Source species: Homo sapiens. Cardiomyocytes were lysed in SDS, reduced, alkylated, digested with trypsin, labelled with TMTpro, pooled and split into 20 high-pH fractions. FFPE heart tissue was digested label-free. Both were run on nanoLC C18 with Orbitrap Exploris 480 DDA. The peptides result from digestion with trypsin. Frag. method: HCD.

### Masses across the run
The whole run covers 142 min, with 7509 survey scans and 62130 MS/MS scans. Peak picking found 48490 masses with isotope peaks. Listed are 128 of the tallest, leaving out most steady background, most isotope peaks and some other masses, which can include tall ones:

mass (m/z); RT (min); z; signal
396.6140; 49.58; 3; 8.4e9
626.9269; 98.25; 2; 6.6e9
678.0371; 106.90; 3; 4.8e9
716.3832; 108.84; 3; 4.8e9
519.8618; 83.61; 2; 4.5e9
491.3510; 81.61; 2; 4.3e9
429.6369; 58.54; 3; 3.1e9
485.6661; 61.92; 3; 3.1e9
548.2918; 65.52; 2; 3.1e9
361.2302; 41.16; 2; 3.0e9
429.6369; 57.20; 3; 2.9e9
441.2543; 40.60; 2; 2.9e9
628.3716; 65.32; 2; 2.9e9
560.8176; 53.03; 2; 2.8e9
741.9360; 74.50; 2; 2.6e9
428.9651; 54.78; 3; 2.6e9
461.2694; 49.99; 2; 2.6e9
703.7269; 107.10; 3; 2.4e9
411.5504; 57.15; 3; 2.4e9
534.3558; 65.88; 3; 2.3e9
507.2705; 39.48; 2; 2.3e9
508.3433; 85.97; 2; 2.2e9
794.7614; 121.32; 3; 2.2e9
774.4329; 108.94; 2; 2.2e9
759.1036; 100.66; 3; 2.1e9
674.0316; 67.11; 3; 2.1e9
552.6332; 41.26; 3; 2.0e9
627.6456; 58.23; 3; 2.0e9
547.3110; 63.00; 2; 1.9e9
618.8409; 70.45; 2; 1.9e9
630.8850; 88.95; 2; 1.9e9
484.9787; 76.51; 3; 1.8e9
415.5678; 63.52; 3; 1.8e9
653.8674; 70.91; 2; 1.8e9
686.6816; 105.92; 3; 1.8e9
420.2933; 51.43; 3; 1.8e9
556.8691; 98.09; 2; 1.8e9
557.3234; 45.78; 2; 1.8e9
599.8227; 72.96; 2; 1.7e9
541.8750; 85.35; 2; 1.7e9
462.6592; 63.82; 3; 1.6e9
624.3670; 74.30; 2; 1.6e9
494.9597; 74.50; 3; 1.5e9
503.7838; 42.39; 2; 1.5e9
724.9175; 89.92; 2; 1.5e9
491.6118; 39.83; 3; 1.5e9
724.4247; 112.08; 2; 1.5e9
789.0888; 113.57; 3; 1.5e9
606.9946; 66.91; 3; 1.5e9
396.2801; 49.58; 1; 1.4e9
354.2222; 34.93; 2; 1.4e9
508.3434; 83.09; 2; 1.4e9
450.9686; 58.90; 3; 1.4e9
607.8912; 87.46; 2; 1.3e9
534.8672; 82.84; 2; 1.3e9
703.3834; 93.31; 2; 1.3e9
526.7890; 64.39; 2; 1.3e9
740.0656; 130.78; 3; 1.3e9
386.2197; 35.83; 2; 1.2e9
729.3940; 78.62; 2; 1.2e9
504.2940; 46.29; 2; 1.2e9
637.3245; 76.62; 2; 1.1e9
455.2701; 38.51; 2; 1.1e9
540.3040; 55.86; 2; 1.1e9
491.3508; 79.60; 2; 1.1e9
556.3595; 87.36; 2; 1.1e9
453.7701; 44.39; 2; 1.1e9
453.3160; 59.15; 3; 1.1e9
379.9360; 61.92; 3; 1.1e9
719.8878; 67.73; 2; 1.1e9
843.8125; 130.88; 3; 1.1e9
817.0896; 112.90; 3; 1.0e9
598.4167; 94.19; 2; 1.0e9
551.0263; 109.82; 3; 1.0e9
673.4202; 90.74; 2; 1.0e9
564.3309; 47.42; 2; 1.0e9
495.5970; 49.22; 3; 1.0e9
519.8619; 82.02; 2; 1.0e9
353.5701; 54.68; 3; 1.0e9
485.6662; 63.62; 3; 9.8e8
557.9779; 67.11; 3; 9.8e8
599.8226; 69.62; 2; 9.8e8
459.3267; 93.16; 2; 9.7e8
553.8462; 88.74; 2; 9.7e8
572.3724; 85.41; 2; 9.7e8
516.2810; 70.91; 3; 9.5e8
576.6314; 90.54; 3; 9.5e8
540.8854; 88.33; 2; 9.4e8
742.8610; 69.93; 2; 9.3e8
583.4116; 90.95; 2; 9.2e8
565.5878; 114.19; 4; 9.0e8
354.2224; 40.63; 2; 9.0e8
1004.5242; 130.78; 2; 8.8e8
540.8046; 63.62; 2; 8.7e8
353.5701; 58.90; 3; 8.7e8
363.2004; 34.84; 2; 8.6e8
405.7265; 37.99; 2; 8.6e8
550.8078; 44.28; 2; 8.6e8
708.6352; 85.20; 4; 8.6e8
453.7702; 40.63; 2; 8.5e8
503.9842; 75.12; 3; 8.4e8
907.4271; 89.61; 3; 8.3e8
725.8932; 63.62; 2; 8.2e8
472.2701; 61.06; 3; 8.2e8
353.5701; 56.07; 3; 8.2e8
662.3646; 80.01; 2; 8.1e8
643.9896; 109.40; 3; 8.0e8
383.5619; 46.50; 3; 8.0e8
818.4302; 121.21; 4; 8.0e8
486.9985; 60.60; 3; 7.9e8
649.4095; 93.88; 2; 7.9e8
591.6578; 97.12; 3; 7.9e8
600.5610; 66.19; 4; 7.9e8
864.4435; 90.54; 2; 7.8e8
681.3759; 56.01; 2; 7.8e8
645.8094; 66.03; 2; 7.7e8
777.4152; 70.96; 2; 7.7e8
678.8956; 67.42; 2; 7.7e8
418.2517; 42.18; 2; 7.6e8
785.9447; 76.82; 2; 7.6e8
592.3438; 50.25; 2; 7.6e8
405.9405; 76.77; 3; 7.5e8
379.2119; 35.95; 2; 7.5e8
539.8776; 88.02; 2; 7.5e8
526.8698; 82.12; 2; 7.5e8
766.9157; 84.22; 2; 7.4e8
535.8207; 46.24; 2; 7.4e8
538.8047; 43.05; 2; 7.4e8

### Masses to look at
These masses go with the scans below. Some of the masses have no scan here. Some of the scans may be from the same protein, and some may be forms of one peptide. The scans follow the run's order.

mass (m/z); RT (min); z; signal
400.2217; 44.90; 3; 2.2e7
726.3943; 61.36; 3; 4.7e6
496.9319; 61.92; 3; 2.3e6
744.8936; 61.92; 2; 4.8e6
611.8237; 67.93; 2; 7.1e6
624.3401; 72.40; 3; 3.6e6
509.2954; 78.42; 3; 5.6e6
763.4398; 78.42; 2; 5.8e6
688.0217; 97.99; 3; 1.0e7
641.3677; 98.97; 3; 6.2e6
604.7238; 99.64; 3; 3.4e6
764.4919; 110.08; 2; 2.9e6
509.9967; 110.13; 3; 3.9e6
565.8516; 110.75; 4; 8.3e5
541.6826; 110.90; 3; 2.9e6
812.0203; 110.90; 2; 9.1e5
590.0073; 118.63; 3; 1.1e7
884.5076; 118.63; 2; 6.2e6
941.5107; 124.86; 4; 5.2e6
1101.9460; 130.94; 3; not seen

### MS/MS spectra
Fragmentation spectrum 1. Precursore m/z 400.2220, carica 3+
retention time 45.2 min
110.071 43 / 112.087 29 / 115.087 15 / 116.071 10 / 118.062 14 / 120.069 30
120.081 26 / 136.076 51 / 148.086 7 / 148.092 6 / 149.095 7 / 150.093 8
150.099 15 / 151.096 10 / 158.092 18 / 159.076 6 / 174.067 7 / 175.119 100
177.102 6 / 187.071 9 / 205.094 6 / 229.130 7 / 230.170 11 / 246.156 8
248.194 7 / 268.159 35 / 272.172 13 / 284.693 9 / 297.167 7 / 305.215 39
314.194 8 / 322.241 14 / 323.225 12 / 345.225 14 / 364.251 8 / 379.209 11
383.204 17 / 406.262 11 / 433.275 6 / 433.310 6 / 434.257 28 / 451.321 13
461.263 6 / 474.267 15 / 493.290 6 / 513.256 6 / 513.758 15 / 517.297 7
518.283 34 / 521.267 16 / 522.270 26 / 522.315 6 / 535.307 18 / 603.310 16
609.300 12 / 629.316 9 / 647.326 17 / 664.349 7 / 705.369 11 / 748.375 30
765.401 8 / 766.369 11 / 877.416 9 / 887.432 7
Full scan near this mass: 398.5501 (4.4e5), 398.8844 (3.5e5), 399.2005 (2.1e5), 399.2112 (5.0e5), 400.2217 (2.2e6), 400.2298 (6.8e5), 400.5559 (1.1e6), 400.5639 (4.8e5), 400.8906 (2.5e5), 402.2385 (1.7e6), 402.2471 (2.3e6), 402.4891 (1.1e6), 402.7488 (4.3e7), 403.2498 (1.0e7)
Shortlist: {"[+304.2071]-ETEGFRR": "98%"}
Peak annotations:
112.087  imm(R-NH3)
120.081  imm(F)
158.092  y(1)-NH3
175.119  y(1)
268.159  y(4)^2
305.215  intact tag
314.194  y(2)-NH3
383.204  y(6)^2
406.262  a(1)
434.257  b(1)
461.263  y(3)-NH3
517.297  b(2)-H2O
518.283  y(4)-NH3
535.307  b(2)
647.326  y(5)-NH3
664.349  b(3)
748.375  y(6)-NH3
765.401  y(6)

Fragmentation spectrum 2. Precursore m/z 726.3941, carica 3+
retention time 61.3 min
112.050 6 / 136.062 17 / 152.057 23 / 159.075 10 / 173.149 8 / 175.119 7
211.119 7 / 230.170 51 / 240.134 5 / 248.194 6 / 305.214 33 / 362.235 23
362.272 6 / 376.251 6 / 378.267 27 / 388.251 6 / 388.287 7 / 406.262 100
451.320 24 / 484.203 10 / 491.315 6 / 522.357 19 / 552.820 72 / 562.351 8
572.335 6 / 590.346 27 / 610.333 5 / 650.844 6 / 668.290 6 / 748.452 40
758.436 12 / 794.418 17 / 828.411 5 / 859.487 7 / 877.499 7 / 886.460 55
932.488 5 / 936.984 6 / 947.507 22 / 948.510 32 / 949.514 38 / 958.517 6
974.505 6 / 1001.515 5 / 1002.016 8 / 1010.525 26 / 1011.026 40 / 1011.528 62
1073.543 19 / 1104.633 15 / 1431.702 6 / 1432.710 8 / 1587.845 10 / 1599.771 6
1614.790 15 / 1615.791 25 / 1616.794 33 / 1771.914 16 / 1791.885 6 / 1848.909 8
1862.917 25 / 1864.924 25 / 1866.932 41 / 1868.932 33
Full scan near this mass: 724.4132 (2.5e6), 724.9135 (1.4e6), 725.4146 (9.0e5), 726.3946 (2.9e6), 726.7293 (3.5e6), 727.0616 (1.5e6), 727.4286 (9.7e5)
Shortlist: {"[+304.2071]-TPSPAAEDAREPEAK[+304.2071]": "99%"}
Peak annotations:
240.134  internal PAA
305.214  intact tag
378.267  a(1)
406.262  b(1)
451.320  y(1)
484.203  internal PAAED
522.357  y(2)
552.820  y(7)^2
562.351  a(3)
572.335  b(3)-H2O
590.346  b(3)
610.333  y(8)^2
650.844  b(10)^2
748.452  y(4)
758.436  b(5)
794.418  y(12)^2
828.411  b(13)^2
859.487  y(5)-H2O
877.499  y(5)
886.460  y(14)^2
958.517  b(7)
1073.543  b(8)
1104.633  y(7)
1771.914  y(14)

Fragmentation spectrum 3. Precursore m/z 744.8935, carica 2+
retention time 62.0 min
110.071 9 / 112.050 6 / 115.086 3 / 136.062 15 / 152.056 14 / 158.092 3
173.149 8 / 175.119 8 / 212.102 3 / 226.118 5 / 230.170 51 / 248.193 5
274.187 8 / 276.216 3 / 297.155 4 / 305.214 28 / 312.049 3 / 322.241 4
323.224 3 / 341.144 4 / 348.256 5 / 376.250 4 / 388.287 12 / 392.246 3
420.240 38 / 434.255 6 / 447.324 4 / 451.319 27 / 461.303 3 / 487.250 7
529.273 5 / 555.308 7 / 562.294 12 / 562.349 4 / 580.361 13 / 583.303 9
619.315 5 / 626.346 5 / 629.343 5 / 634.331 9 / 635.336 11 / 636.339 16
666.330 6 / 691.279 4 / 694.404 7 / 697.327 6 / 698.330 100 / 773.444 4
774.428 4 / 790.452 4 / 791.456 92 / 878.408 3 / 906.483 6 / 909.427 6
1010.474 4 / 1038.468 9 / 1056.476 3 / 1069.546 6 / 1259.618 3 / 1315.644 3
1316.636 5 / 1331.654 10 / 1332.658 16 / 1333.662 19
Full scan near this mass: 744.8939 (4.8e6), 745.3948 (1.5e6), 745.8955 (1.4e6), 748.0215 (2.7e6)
Shortlist: {"[+304.2071]-DYDPNEK[+304.2071]": "99%"}
Peak annotations:
212.102  internal PN
305.214  intact tag
341.144  internal PNE
392.246  a(1)
420.240  b(1)
451.319  y(1)
555.308  a(2)
562.349  y(2)-H2O
580.361  y(2)
583.303  b(2)
694.404  y(3)
698.330  b(3)
773.444  y(4)-H2O
774.428  y(4)-NH3
791.456  y(4)
906.483  y(5)
909.427  b(5)
1010.474  a(6)
1038.468  b(6)
1069.546  y(6)

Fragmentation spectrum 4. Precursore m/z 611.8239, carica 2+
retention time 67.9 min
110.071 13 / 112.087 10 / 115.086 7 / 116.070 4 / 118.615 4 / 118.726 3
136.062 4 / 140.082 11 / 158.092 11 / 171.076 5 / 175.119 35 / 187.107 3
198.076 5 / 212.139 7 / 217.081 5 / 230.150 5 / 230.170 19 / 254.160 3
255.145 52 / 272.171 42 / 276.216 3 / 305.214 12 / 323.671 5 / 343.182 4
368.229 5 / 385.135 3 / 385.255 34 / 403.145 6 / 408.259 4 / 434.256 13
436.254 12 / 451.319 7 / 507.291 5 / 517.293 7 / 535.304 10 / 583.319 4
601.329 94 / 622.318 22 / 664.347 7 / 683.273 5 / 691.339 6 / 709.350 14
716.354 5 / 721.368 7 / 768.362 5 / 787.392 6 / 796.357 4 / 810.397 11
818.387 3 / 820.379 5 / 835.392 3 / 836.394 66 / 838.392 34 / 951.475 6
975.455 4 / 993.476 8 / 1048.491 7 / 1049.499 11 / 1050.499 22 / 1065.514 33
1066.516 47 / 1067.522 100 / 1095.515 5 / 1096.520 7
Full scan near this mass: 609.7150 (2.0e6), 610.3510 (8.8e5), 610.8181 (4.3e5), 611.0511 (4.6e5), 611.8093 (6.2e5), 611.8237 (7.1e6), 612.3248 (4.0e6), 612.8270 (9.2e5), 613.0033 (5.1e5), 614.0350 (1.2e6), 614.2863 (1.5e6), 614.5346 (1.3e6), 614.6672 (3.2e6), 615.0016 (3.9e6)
Shortlist: {"[+304.2071]-MADSEIPR": "99%"}
Peak annotations:
112.087  imm(R-NH3)
158.092  y(1)-NH3
175.119  y(1)
217.081  internal SE
254.160  y(2)-H2O
255.145  y(2)-NH3
272.171  y(2)
305.214  intact tag
368.229  y(3)-NH3
385.255  y(3)
403.145  internal ADSE
408.259  a(1)
436.254  b(1)
507.291  b(2)
583.319  y(5)-H2O
601.329  y(5)
622.318  b(3)
691.339  b(4)-H2O
709.350  b(4)
716.354  y(6)
787.392  y(7)
810.397  a(5)
820.379  b(5)-H2O
838.392  b(5)
951.475  b(6)

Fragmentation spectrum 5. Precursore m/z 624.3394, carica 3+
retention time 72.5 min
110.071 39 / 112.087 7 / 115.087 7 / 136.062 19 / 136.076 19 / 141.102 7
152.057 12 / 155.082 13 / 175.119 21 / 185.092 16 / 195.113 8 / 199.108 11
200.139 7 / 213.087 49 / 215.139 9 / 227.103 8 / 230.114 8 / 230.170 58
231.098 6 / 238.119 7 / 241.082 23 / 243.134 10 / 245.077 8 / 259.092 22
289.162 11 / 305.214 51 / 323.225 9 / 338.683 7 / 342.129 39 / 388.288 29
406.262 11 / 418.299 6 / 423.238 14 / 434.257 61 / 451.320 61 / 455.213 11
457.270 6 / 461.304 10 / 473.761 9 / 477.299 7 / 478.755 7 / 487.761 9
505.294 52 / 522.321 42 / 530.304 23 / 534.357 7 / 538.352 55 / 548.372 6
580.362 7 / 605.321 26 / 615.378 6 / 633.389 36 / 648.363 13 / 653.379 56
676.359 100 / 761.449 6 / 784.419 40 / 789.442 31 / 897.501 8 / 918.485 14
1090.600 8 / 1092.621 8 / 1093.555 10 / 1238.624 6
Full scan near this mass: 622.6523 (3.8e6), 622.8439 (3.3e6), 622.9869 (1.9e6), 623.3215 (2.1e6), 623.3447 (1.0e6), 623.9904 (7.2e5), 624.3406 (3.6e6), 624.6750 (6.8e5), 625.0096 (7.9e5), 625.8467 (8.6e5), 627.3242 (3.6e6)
Shortlist: {"EAK[+304.2071]PDELMDSK[+304.2071]": "99%"}
Peak annotations:
305.214  intact tag
342.129  internal PDE
423.238  b(5)^2
451.320  y(1)
455.213  internal PDEL
478.755  b(6)-H2O^2
487.761  b(6)^2
538.352  y(2)
615.378  b(3)-H2O
633.389  b(3)
653.379  y(3)
784.419  y(4)
897.501  y(5)
1238.624  y(8)

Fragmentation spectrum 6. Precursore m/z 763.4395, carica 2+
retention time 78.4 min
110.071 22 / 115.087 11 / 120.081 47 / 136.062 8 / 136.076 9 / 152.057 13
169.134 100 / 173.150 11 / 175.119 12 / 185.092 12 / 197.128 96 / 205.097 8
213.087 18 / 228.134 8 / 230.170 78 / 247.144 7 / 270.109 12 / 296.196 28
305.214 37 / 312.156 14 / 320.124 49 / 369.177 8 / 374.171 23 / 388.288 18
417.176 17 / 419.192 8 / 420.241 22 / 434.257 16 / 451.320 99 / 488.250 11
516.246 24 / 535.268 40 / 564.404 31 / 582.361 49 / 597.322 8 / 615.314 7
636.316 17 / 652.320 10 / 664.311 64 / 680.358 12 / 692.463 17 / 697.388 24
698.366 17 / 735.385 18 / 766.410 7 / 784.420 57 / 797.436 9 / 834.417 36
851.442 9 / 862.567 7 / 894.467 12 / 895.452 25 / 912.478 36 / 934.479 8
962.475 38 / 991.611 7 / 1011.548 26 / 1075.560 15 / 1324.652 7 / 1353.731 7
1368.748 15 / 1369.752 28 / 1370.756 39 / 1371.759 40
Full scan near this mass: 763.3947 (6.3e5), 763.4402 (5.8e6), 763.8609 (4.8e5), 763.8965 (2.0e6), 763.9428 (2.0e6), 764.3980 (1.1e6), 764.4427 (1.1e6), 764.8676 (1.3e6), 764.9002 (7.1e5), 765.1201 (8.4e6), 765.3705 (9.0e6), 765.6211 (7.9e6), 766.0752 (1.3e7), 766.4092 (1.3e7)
Shortlist: {"[+304.2071]-DDEVAQLK[+304.2071]": "99%"}
Peak annotations:
305.214  intact tag
420.241  b(1)
451.320  y(1)
535.268  b(2)
564.404  y(2)
636.316  a(3)
664.311  b(3)
692.463  y(3)
834.417  b(5)
862.567  y(5)
934.479  a(6)
962.475  b(6)
991.611  y(6)
1075.560  b(7)

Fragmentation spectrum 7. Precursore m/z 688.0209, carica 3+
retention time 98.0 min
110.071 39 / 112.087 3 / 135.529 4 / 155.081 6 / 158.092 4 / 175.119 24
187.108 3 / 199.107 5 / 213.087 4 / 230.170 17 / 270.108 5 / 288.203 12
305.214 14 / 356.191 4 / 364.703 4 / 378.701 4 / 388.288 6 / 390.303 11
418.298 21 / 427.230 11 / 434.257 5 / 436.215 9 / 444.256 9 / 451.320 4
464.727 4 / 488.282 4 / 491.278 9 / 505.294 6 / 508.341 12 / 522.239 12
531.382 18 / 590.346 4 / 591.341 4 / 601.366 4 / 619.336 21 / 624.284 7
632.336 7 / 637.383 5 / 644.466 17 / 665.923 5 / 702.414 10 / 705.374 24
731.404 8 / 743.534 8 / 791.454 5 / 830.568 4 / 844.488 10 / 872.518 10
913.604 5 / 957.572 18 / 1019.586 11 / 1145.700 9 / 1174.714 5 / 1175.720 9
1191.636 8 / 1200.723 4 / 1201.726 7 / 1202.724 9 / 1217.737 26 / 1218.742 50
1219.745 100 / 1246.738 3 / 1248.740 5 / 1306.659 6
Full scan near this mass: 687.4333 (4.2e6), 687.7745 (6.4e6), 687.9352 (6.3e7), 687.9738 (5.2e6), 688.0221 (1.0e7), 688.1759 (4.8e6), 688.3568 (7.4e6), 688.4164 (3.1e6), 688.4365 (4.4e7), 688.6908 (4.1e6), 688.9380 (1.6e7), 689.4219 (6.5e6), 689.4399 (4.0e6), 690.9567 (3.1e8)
Shortlist: {"[+304.2071]-EANHDGDFGITLAELR": "99%"}
Peak annotations:
110.071  imm(H)
112.087  imm(R-NH3)
158.092  y(1)-NH3
175.119  y(1)
288.203  y(2)
305.214  intact tag
378.701  b(4)^2
434.257  b(1)
436.215  b(5)^2
464.727  b(6)^2
488.282  y(4)
505.294  b(2)
522.239  b(7)^2
591.341  a(3)
601.366  y(5)
619.336  b(3)
624.284  b(9)^2
702.414  y(6)
872.518  y(8)
1019.586  y(9)
1191.636  y(11)
1306.659  y(12)
Looks chimeric with: [+304.2071]-LLIVSTPTAR/2 at m/z 687.94, with y(4) 444.256, b(2) 531.382, y(6) 632.336, b(3) 644.466, y(7) 731.404, b(4) 743.534, b(5) 830.568, y(8) 844.488, y(9) 957.572

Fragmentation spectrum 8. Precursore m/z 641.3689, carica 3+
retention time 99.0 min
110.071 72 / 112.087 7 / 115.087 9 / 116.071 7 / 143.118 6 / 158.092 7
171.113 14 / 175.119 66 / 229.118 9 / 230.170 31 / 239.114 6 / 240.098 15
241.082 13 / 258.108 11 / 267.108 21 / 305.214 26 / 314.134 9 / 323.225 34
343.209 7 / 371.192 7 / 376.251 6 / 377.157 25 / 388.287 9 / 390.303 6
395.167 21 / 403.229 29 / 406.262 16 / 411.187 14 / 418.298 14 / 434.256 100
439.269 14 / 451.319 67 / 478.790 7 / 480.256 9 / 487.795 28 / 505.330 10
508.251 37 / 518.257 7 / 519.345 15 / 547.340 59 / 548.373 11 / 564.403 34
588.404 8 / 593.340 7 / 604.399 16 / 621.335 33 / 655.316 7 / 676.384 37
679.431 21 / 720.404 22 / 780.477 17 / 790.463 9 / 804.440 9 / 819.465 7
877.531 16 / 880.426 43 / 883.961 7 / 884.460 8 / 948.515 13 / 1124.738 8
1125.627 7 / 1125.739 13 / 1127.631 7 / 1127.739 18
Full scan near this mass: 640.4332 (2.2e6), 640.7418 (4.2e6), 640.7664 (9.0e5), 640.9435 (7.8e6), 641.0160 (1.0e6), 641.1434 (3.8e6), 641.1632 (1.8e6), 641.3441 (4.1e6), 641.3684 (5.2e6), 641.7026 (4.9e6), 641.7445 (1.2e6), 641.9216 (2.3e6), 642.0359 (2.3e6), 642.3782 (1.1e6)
Shortlist: {"HEQILVLDPPTDLK[+304.2071]": "99%"}
Peak annotations:
110.071  imm(H)
239.114  a(2)
267.108  b(2)
305.214  intact tag
314.134  internal PTD
371.192  internal EQI
377.157  b(3)-H2O
395.167  b(3)
411.187  internal DPPT
439.269  y(5)^2
451.319  y(1)
478.790  y(6)-H2O^2
480.256  a(4)
487.795  y(6)^2
508.251  b(4)
564.403  y(2)
593.340  y(8)-NH3^2
621.335  b(5)
679.431  y(3)
720.404  b(6)
780.477  y(4)
877.531  y(5)
948.515  b(8)

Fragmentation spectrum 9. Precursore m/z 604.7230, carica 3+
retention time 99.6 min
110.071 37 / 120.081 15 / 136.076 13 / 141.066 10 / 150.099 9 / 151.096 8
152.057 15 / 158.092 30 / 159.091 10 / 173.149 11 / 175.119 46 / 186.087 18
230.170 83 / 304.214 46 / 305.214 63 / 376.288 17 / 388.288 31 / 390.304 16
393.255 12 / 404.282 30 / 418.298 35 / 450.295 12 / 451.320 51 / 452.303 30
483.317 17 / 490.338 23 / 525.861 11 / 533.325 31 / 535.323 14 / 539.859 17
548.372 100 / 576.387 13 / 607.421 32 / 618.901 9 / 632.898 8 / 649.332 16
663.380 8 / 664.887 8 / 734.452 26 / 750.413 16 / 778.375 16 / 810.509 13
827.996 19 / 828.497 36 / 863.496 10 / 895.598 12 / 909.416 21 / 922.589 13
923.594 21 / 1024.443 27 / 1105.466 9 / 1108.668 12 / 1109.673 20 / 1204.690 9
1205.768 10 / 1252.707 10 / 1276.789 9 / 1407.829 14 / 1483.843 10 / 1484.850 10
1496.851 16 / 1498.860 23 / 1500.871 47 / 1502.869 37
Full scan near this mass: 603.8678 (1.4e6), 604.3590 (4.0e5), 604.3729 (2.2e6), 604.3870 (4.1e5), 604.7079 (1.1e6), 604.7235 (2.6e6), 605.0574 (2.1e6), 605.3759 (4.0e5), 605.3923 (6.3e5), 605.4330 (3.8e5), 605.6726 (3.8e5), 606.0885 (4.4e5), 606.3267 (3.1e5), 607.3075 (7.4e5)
Shortlist: {"[+304.2071]-IDK[+304.2071]IWPK[+304.2071]": "55%", "[+304.2071]-LDK[+304.2071]IWPK[+304.2071]": "40%"}
Peak annotations, taking the likeliest candidate:
159.091  imm(W)
305.214  intact tag
390.304  a(1)
418.298  b(1)
451.320  y(1)
483.317  b(3)^2
533.325  b(2)
539.859  b(4)^2
548.372  y(2)
632.898  b(5)^2
734.452  y(3)
Looks chimeric with: [+304.2071]-VMAGSLLLDK[+304.2071]R/3 at m/z 604.37, with y(1) 175.119, b(2) 535.323, y(2) 607.421, b(4) 663.380, b(5) 750.413, b(6) 863.496, b(9) 1204.690, y(9) 1276.789, y(10) 1407.829

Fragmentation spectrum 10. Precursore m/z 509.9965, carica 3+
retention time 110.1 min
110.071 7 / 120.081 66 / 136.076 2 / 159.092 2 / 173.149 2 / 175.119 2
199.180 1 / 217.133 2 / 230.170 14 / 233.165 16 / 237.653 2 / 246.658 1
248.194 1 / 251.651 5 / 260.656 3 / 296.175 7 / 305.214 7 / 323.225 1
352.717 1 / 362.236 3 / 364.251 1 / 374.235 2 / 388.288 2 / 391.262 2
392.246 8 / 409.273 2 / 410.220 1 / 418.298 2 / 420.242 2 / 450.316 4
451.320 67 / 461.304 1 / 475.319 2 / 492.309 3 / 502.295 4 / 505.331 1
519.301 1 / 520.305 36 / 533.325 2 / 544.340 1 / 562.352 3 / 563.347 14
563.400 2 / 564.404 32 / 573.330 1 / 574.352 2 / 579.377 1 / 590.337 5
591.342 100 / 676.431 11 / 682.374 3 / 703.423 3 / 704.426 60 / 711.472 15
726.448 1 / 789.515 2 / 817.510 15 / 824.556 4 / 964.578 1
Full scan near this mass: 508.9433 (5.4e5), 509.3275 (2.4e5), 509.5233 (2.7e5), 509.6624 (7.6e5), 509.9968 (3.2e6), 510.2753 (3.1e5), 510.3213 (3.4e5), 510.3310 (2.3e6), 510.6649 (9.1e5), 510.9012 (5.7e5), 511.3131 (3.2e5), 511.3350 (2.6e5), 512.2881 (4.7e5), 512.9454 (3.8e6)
Shortlist: {"[+304.2071]-SQALLFIK[+304.2071]": "99%"}
Peak annotations:
120.081  imm(F)
305.214  intact tag
364.251  a(1)
392.246  b(1)
451.320  y(1)
492.309  a(2)
502.295  b(2)-H2O
520.305  b(2)
563.347  a(3)
564.404  y(2)
573.330  b(3)-H2O
591.342  b(3)
676.431  a(4)
704.426  b(4)
711.472  y(3)
789.515  a(5)
817.510  b(5)
824.556  y(4)
964.578  b(6)

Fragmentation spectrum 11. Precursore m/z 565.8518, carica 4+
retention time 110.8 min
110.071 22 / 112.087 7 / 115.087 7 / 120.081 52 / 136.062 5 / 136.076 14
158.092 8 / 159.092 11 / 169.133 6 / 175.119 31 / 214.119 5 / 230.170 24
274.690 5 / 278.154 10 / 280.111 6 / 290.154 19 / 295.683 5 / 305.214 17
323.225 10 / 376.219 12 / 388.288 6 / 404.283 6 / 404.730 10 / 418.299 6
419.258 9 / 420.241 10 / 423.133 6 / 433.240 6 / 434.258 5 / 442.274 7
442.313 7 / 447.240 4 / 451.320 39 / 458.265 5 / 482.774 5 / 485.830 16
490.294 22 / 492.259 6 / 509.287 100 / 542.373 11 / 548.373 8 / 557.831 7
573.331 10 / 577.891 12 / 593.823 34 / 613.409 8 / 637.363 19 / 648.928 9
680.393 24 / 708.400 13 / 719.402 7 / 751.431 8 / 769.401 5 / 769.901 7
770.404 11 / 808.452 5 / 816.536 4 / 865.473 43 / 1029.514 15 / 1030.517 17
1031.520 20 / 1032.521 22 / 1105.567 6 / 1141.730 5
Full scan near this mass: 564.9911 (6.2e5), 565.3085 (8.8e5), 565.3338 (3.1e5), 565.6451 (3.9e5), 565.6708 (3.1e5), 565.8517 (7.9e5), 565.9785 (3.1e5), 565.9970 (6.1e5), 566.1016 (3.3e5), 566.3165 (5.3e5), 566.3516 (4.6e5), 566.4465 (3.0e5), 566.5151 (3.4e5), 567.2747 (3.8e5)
Shortlist: {"[+304.2071]-EAVFGK[+304.2071]NFIPPK[+304.2071] with an M+1 precursor": "30%", "another sequence or form": "70%"}
Peak annotations:
120.081  imm(F)
274.690  y(2)^2
305.214  intact tag
434.258  b(1)
451.320  y(1)
548.373  y(2)
751.431  b(4)
808.452  b(5)

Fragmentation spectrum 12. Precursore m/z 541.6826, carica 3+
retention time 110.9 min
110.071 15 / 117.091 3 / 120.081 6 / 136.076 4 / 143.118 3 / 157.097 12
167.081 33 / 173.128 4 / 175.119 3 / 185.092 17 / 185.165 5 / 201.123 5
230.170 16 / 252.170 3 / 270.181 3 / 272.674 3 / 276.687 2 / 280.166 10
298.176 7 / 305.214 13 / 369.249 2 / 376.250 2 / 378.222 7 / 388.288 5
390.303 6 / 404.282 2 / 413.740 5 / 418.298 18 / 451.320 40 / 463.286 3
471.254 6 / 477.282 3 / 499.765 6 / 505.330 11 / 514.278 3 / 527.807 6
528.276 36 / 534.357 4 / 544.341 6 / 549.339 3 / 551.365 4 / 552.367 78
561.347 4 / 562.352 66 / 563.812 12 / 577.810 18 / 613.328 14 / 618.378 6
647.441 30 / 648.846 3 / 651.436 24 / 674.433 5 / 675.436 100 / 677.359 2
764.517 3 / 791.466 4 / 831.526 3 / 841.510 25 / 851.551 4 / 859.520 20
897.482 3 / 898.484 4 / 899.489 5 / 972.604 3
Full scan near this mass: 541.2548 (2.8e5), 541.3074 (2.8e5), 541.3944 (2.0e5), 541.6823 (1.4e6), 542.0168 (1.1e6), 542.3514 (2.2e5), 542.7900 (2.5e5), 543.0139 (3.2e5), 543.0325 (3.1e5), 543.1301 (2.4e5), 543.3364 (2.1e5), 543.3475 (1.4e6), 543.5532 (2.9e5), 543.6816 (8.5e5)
Shortlist: {"[+304.2071]-LSGLPSLVTK[+304.2071]": "99%"}
Peak annotations:
157.097  internal PS-CO
167.081  internal PS-H2O
173.128  internal SL-CO
185.092  internal PS
201.123  internal SL
276.687  y(2)^2
280.166  internal LPS-H2O
298.176  internal LPS
305.214  intact tag
390.303  a(1)
418.298  b(1)
451.320  y(1)
505.330  b(2)
534.357  a(3)
544.341  b(3)-H2O
552.367  y(2)
562.352  b(3)
647.441  a(4)
651.436  y(3)
675.436  b(4)
764.517  y(4)
831.526  a(6)
841.510  b(6)-H2O
851.551  y(5)
859.520  b(6)
972.604  b(7)

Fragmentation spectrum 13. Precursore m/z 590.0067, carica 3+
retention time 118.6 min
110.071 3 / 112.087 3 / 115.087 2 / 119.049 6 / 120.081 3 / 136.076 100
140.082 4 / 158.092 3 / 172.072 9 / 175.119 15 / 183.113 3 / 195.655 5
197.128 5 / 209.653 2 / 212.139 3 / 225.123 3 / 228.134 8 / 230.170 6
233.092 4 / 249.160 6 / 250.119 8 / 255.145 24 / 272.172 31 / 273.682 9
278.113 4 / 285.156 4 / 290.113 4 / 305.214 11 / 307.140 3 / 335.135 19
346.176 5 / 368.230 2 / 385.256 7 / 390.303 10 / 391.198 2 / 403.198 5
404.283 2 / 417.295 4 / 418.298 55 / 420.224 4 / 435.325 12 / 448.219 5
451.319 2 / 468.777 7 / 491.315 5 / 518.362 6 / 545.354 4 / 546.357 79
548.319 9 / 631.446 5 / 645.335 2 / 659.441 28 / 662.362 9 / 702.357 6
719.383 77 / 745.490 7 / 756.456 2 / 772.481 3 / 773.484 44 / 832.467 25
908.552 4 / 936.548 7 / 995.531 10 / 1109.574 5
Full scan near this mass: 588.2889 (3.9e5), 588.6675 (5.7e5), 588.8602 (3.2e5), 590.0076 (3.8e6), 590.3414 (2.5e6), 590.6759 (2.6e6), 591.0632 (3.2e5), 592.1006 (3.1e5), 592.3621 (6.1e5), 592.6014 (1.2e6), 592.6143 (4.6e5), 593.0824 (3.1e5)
Shortlist: {"[+304.2071]-LQLNYLGNYIPR": "99%"}
Peak annotations:
112.087  imm(R-NH3)
136.076  imm(Y)
158.092  y(1)-NH3
172.072  internal GN
175.119  y(1)
228.134  internal LN
250.119  internal NY-CO
255.145  y(2)-NH3
272.172  y(2)
278.113  internal NY
285.156  internal LGN
305.214  intact tag
335.135  internal GNY
368.230  y(3)-NH3
385.256  y(3)
390.303  a(1)
391.198  internal LNY
418.298  b(1)
448.219  internal NYLG
518.362  a(2)
546.357  b(2)
548.319  y(4)
631.446  a(3)
645.335  y(5)-NH3
659.441  b(3)
662.362  y(5)
702.357  y(6)-NH3
719.383  y(6)
745.490  a(4)
756.456  b(4)-NH3
773.484  b(4)
832.467  y(7)
908.552  a(5)
936.548  b(5)
995.531  y(8)
1109.574  y(9)

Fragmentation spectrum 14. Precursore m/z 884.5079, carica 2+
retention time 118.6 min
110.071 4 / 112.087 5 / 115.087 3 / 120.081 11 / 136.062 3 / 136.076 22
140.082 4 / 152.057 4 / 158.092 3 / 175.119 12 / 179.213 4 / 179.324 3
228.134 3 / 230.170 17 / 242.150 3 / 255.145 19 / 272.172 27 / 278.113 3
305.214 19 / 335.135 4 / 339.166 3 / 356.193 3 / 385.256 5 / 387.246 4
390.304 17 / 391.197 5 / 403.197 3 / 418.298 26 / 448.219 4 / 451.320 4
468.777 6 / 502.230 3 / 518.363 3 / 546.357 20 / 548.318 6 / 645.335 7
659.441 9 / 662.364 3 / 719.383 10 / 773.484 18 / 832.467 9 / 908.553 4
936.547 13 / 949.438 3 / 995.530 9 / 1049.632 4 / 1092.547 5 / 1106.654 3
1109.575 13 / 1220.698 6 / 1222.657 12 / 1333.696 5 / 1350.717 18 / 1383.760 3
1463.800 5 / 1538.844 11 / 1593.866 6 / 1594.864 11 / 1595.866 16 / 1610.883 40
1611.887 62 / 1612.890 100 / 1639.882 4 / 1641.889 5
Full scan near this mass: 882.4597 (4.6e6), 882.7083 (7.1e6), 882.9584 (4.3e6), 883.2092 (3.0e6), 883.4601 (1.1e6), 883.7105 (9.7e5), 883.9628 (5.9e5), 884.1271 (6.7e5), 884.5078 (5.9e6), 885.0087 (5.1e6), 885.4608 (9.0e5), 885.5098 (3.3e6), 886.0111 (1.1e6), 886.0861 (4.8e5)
The same neutral mass as scan 13, at another charge and at about the same time. Recurring here: that scan's y(2), y(3), y(4), y(5), y(6), y(7), y(8) and y(9).
Shortlist: {"[+304.2071]-LQLNYLGNYIPR": "99%"}
Peak annotations:
112.087  imm(R-NH3)
136.076  imm(Y)
158.092  y(1)-NH3
175.119  y(1)
228.134  internal LN
242.150  internal QL
255.145  y(2)-NH3
272.172  y(2)
278.113  internal NY
305.214  intact tag
335.135  internal GNY
356.193  internal QLN
385.256  y(3)
390.304  a(1)
391.197  internal LNY
418.298  b(1)
448.219  internal NYLG
518.363  a(2)
546.357  b(2)
548.318  y(4)
645.335  y(5)-NH3
659.441  b(3)
662.364  y(5)
719.383  y(6)
773.484  b(4)
832.467  y(7)
908.553  a(5)
936.547  b(5)
995.530  y(8)
1049.632  b(6)
1092.547  y(9)-NH3
1106.654  b(7)
1109.575  y(9)
1220.698  b(8)
1222.657  y(10)
1333.696  y(11)-NH3
1350.717  y(11)
1383.760  b(9)

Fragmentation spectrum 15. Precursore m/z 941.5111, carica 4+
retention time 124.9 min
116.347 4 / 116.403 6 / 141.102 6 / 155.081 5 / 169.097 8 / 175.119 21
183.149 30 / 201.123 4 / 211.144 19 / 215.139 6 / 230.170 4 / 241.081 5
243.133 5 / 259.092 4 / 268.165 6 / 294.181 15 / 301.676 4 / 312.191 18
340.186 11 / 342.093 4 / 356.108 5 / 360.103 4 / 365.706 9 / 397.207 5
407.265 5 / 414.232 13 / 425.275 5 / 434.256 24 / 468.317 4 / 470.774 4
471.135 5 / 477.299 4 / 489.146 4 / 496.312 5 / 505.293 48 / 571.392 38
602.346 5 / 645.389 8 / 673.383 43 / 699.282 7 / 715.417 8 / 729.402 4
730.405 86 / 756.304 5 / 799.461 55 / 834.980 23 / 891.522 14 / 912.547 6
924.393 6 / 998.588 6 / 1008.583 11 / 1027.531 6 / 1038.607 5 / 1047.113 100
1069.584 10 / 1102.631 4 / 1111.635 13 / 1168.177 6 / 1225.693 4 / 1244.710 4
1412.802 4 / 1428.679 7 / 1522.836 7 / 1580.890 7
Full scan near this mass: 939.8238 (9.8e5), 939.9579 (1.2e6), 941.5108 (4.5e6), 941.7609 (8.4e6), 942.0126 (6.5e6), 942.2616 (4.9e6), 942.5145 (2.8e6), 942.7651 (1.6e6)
Shortlist: {"[+304.2071]-EAPAGPLEEDDLEPLTLAPAPAPRPPQDLIGLR": "99%"}
Peak annotations:
141.102  internal AP-CO
155.081  internal GP
169.097  internal AP
175.119  y(1)
183.149  internal PL-CO
211.144  internal PL
215.139  internal LT
241.081  internal EE-H2O
243.133  internal LE
259.092  internal EE
268.165  internal GPL
294.181  internal PLT-H2O
312.191  internal PLT
340.186  internal PLE
342.093  internal EDD-H2O
360.103  internal EDD
397.207  internal GPLE
425.275  internal PLTL
434.256  b(1)
477.299  a(2)
489.146  internal EEDD
496.312  internal PLTLA
505.293  b(2)
571.392  y(5)
602.346  b(3)
645.389  a(4)
673.383  b(4)
699.282  internal PLEEDD
715.417  y(13)^2
730.405  b(5)
799.461  y(15)^2
834.980  y(16)^2
891.522  y(17)^2
998.588  y(19)^2
1008.583  y(9)
1038.607  y(20)-NH3^2
1047.113  y(20)^2
1069.584  b(8)
1102.631  y(21)-H2O^2
1111.635  y(21)^2
1168.177  y(22)^2
1225.693  y(23)^2
1244.710  y(11)-NH3
1412.802  y(13)-NH3
1428.679  b(11)
1580.890  y(15)-NH3

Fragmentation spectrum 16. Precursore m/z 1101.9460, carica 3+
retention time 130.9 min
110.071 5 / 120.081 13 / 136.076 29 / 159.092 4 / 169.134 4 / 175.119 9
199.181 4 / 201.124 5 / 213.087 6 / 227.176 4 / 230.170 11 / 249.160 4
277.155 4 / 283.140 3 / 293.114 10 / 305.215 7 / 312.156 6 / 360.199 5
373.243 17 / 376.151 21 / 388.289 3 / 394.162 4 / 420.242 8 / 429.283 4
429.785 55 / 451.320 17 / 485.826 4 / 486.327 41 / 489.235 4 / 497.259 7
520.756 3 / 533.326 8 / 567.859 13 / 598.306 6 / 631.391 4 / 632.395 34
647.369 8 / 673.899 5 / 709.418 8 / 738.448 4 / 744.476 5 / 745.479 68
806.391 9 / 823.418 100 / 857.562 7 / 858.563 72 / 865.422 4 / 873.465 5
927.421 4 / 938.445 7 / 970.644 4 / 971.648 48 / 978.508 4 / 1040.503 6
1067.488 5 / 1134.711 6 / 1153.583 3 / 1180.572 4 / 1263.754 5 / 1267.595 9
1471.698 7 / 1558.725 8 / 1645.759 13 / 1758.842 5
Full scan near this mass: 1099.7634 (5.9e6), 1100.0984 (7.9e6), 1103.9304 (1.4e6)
Shortlist: {"[+304.2071]-YSPDC[+57.0215]IIIVVSNPVDILTYVTWK[+304.2071]": "60%", "another sequence or form": "40%"}
Peak annotations:
136.076  imm(Y)
159.092  imm(W)
305.215  intact tag
451.320  y(1)
738.448  y(3)
927.421  b(5)
1040.503  b(6)
1153.583  b(7)
Looks chimeric with: [+304.2071]-DLVILLYETALLSSGFSLEDPQTHANR/3 at m/z 1102.92, with y(1) 175.119, y(3) 360.199, y(4) 497.259, b(2) 533.326, y(5) 598.306, b(3) 632.395, b(4) 745.479, y(7) 823.418, b(5) 858.563, y(8) 938.445, b(6) 971.648, y(9) 1067.488, b(7) 1134.711, y(10) 1180.572, b(8) 1263.754, y(11) 1267.595, y(13) 1471.698, y(14) 1558.725, y(15) 1645.759, y(16) 1758.842

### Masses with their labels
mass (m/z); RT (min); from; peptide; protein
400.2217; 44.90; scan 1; [+304.2071]-ETEGFRR; PLOD1
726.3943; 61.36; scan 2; [+304.2071]-TPSPAAEDAREPEAK[+304.2071]; SYMPK
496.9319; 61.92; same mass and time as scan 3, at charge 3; [+304.2071]-DYDPNEK[+304.2071]; VAPA (or a close relative)
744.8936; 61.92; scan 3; [+304.2071]-DYDPNEK[+304.2071]; VAPA (or a close relative)
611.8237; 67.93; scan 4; [+304.2071]-MADSEIPR; SYMPK
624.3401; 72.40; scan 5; EAK[+304.2071]PDELMDSK[+304.2071]; VAPA
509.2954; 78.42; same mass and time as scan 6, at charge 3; [+304.2071]-DDEVAQLK[+304.2071]; LDHB
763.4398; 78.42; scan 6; [+304.2071]-DDEVAQLK[+304.2071]; LDHB
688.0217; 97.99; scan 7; [+304.2071]-EANHDGDFGITLAELR; ATP2B1
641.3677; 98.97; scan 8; HEQILVLDPPTDLK[+304.2071]; VAPA
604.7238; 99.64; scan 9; [+304.2071]-IDK[+304.2071]IWPK[+304.2071] (I or L uncertain); ATP2B1 (or a close relative)
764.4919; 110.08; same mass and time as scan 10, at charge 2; [+304.2071]-SQALLFIK[+304.2071]; SYMPK
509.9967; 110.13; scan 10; [+304.2071]-SQALLFIK[+304.2071]; SYMPK
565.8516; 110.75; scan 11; [+304.2071]-EAVFGK[+304.2071]NFIPPK[+304.2071] with an M+1 precursor (only a guess); ATP2B1, if the peptide is right
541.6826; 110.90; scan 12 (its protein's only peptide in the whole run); [+304.2071]-LSGLPSLVTK[+304.2071]; ACOX2 (rests on one peptide)
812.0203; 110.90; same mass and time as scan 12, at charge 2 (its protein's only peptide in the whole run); [+304.2071]-LSGLPSLVTK[+304.2071]; ACOX2 (rests on one peptide)
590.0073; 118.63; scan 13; [+304.2071]-LQLNYLGNYIPR; PLOD1
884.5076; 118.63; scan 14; [+304.2071]-LQLNYLGNYIPR; PLOD1
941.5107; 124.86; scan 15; [+304.2071]-EAPAGPLEEDDLEPLTLAPAPAPRPPQDLIGLR; SYMPK
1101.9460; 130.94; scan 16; [+304.2071]-YSPDC[+57.0215]IIIVVSNPVDILTYVTWK[+304.2071] (uncertain); LDHB, if the peptide is right

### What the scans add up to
- Scans 1, 13 and 14: 2 peptides of Procollagen-lysine,2-oxoglutarate 5-dioxygenase 1 (PLOD1, Q02809). These scans cover residues 37-43 and 248-259 of its 727 residues.
- Scans 2, 4, 10 and 15: 4 peptides of Symplekin (SYMPK, Q92797). These scans cover residues 198-205, 730-737, 1110-1142 and 1257-1271 of its 1274 residues.
- Scans 3, 5 and 8: 3 peptides of Vesicle-associated membrane protein-associated protein A (VAPA, Q9P0L0). These scans cover residues 11-24, 84-90 and 115-125 of its 249 residues. 1 of the peptides could also come from a close relative.
- Scans 7 and 9: 2 peptides of Plasma membrane calcium-transporting ATPase 1 (ATP2B1, P20020). These scans cover residues 20-35 and 755-761 of its 1220 residues. 1 of the peptides could also come from a close relative. Scan 11 may belong here too.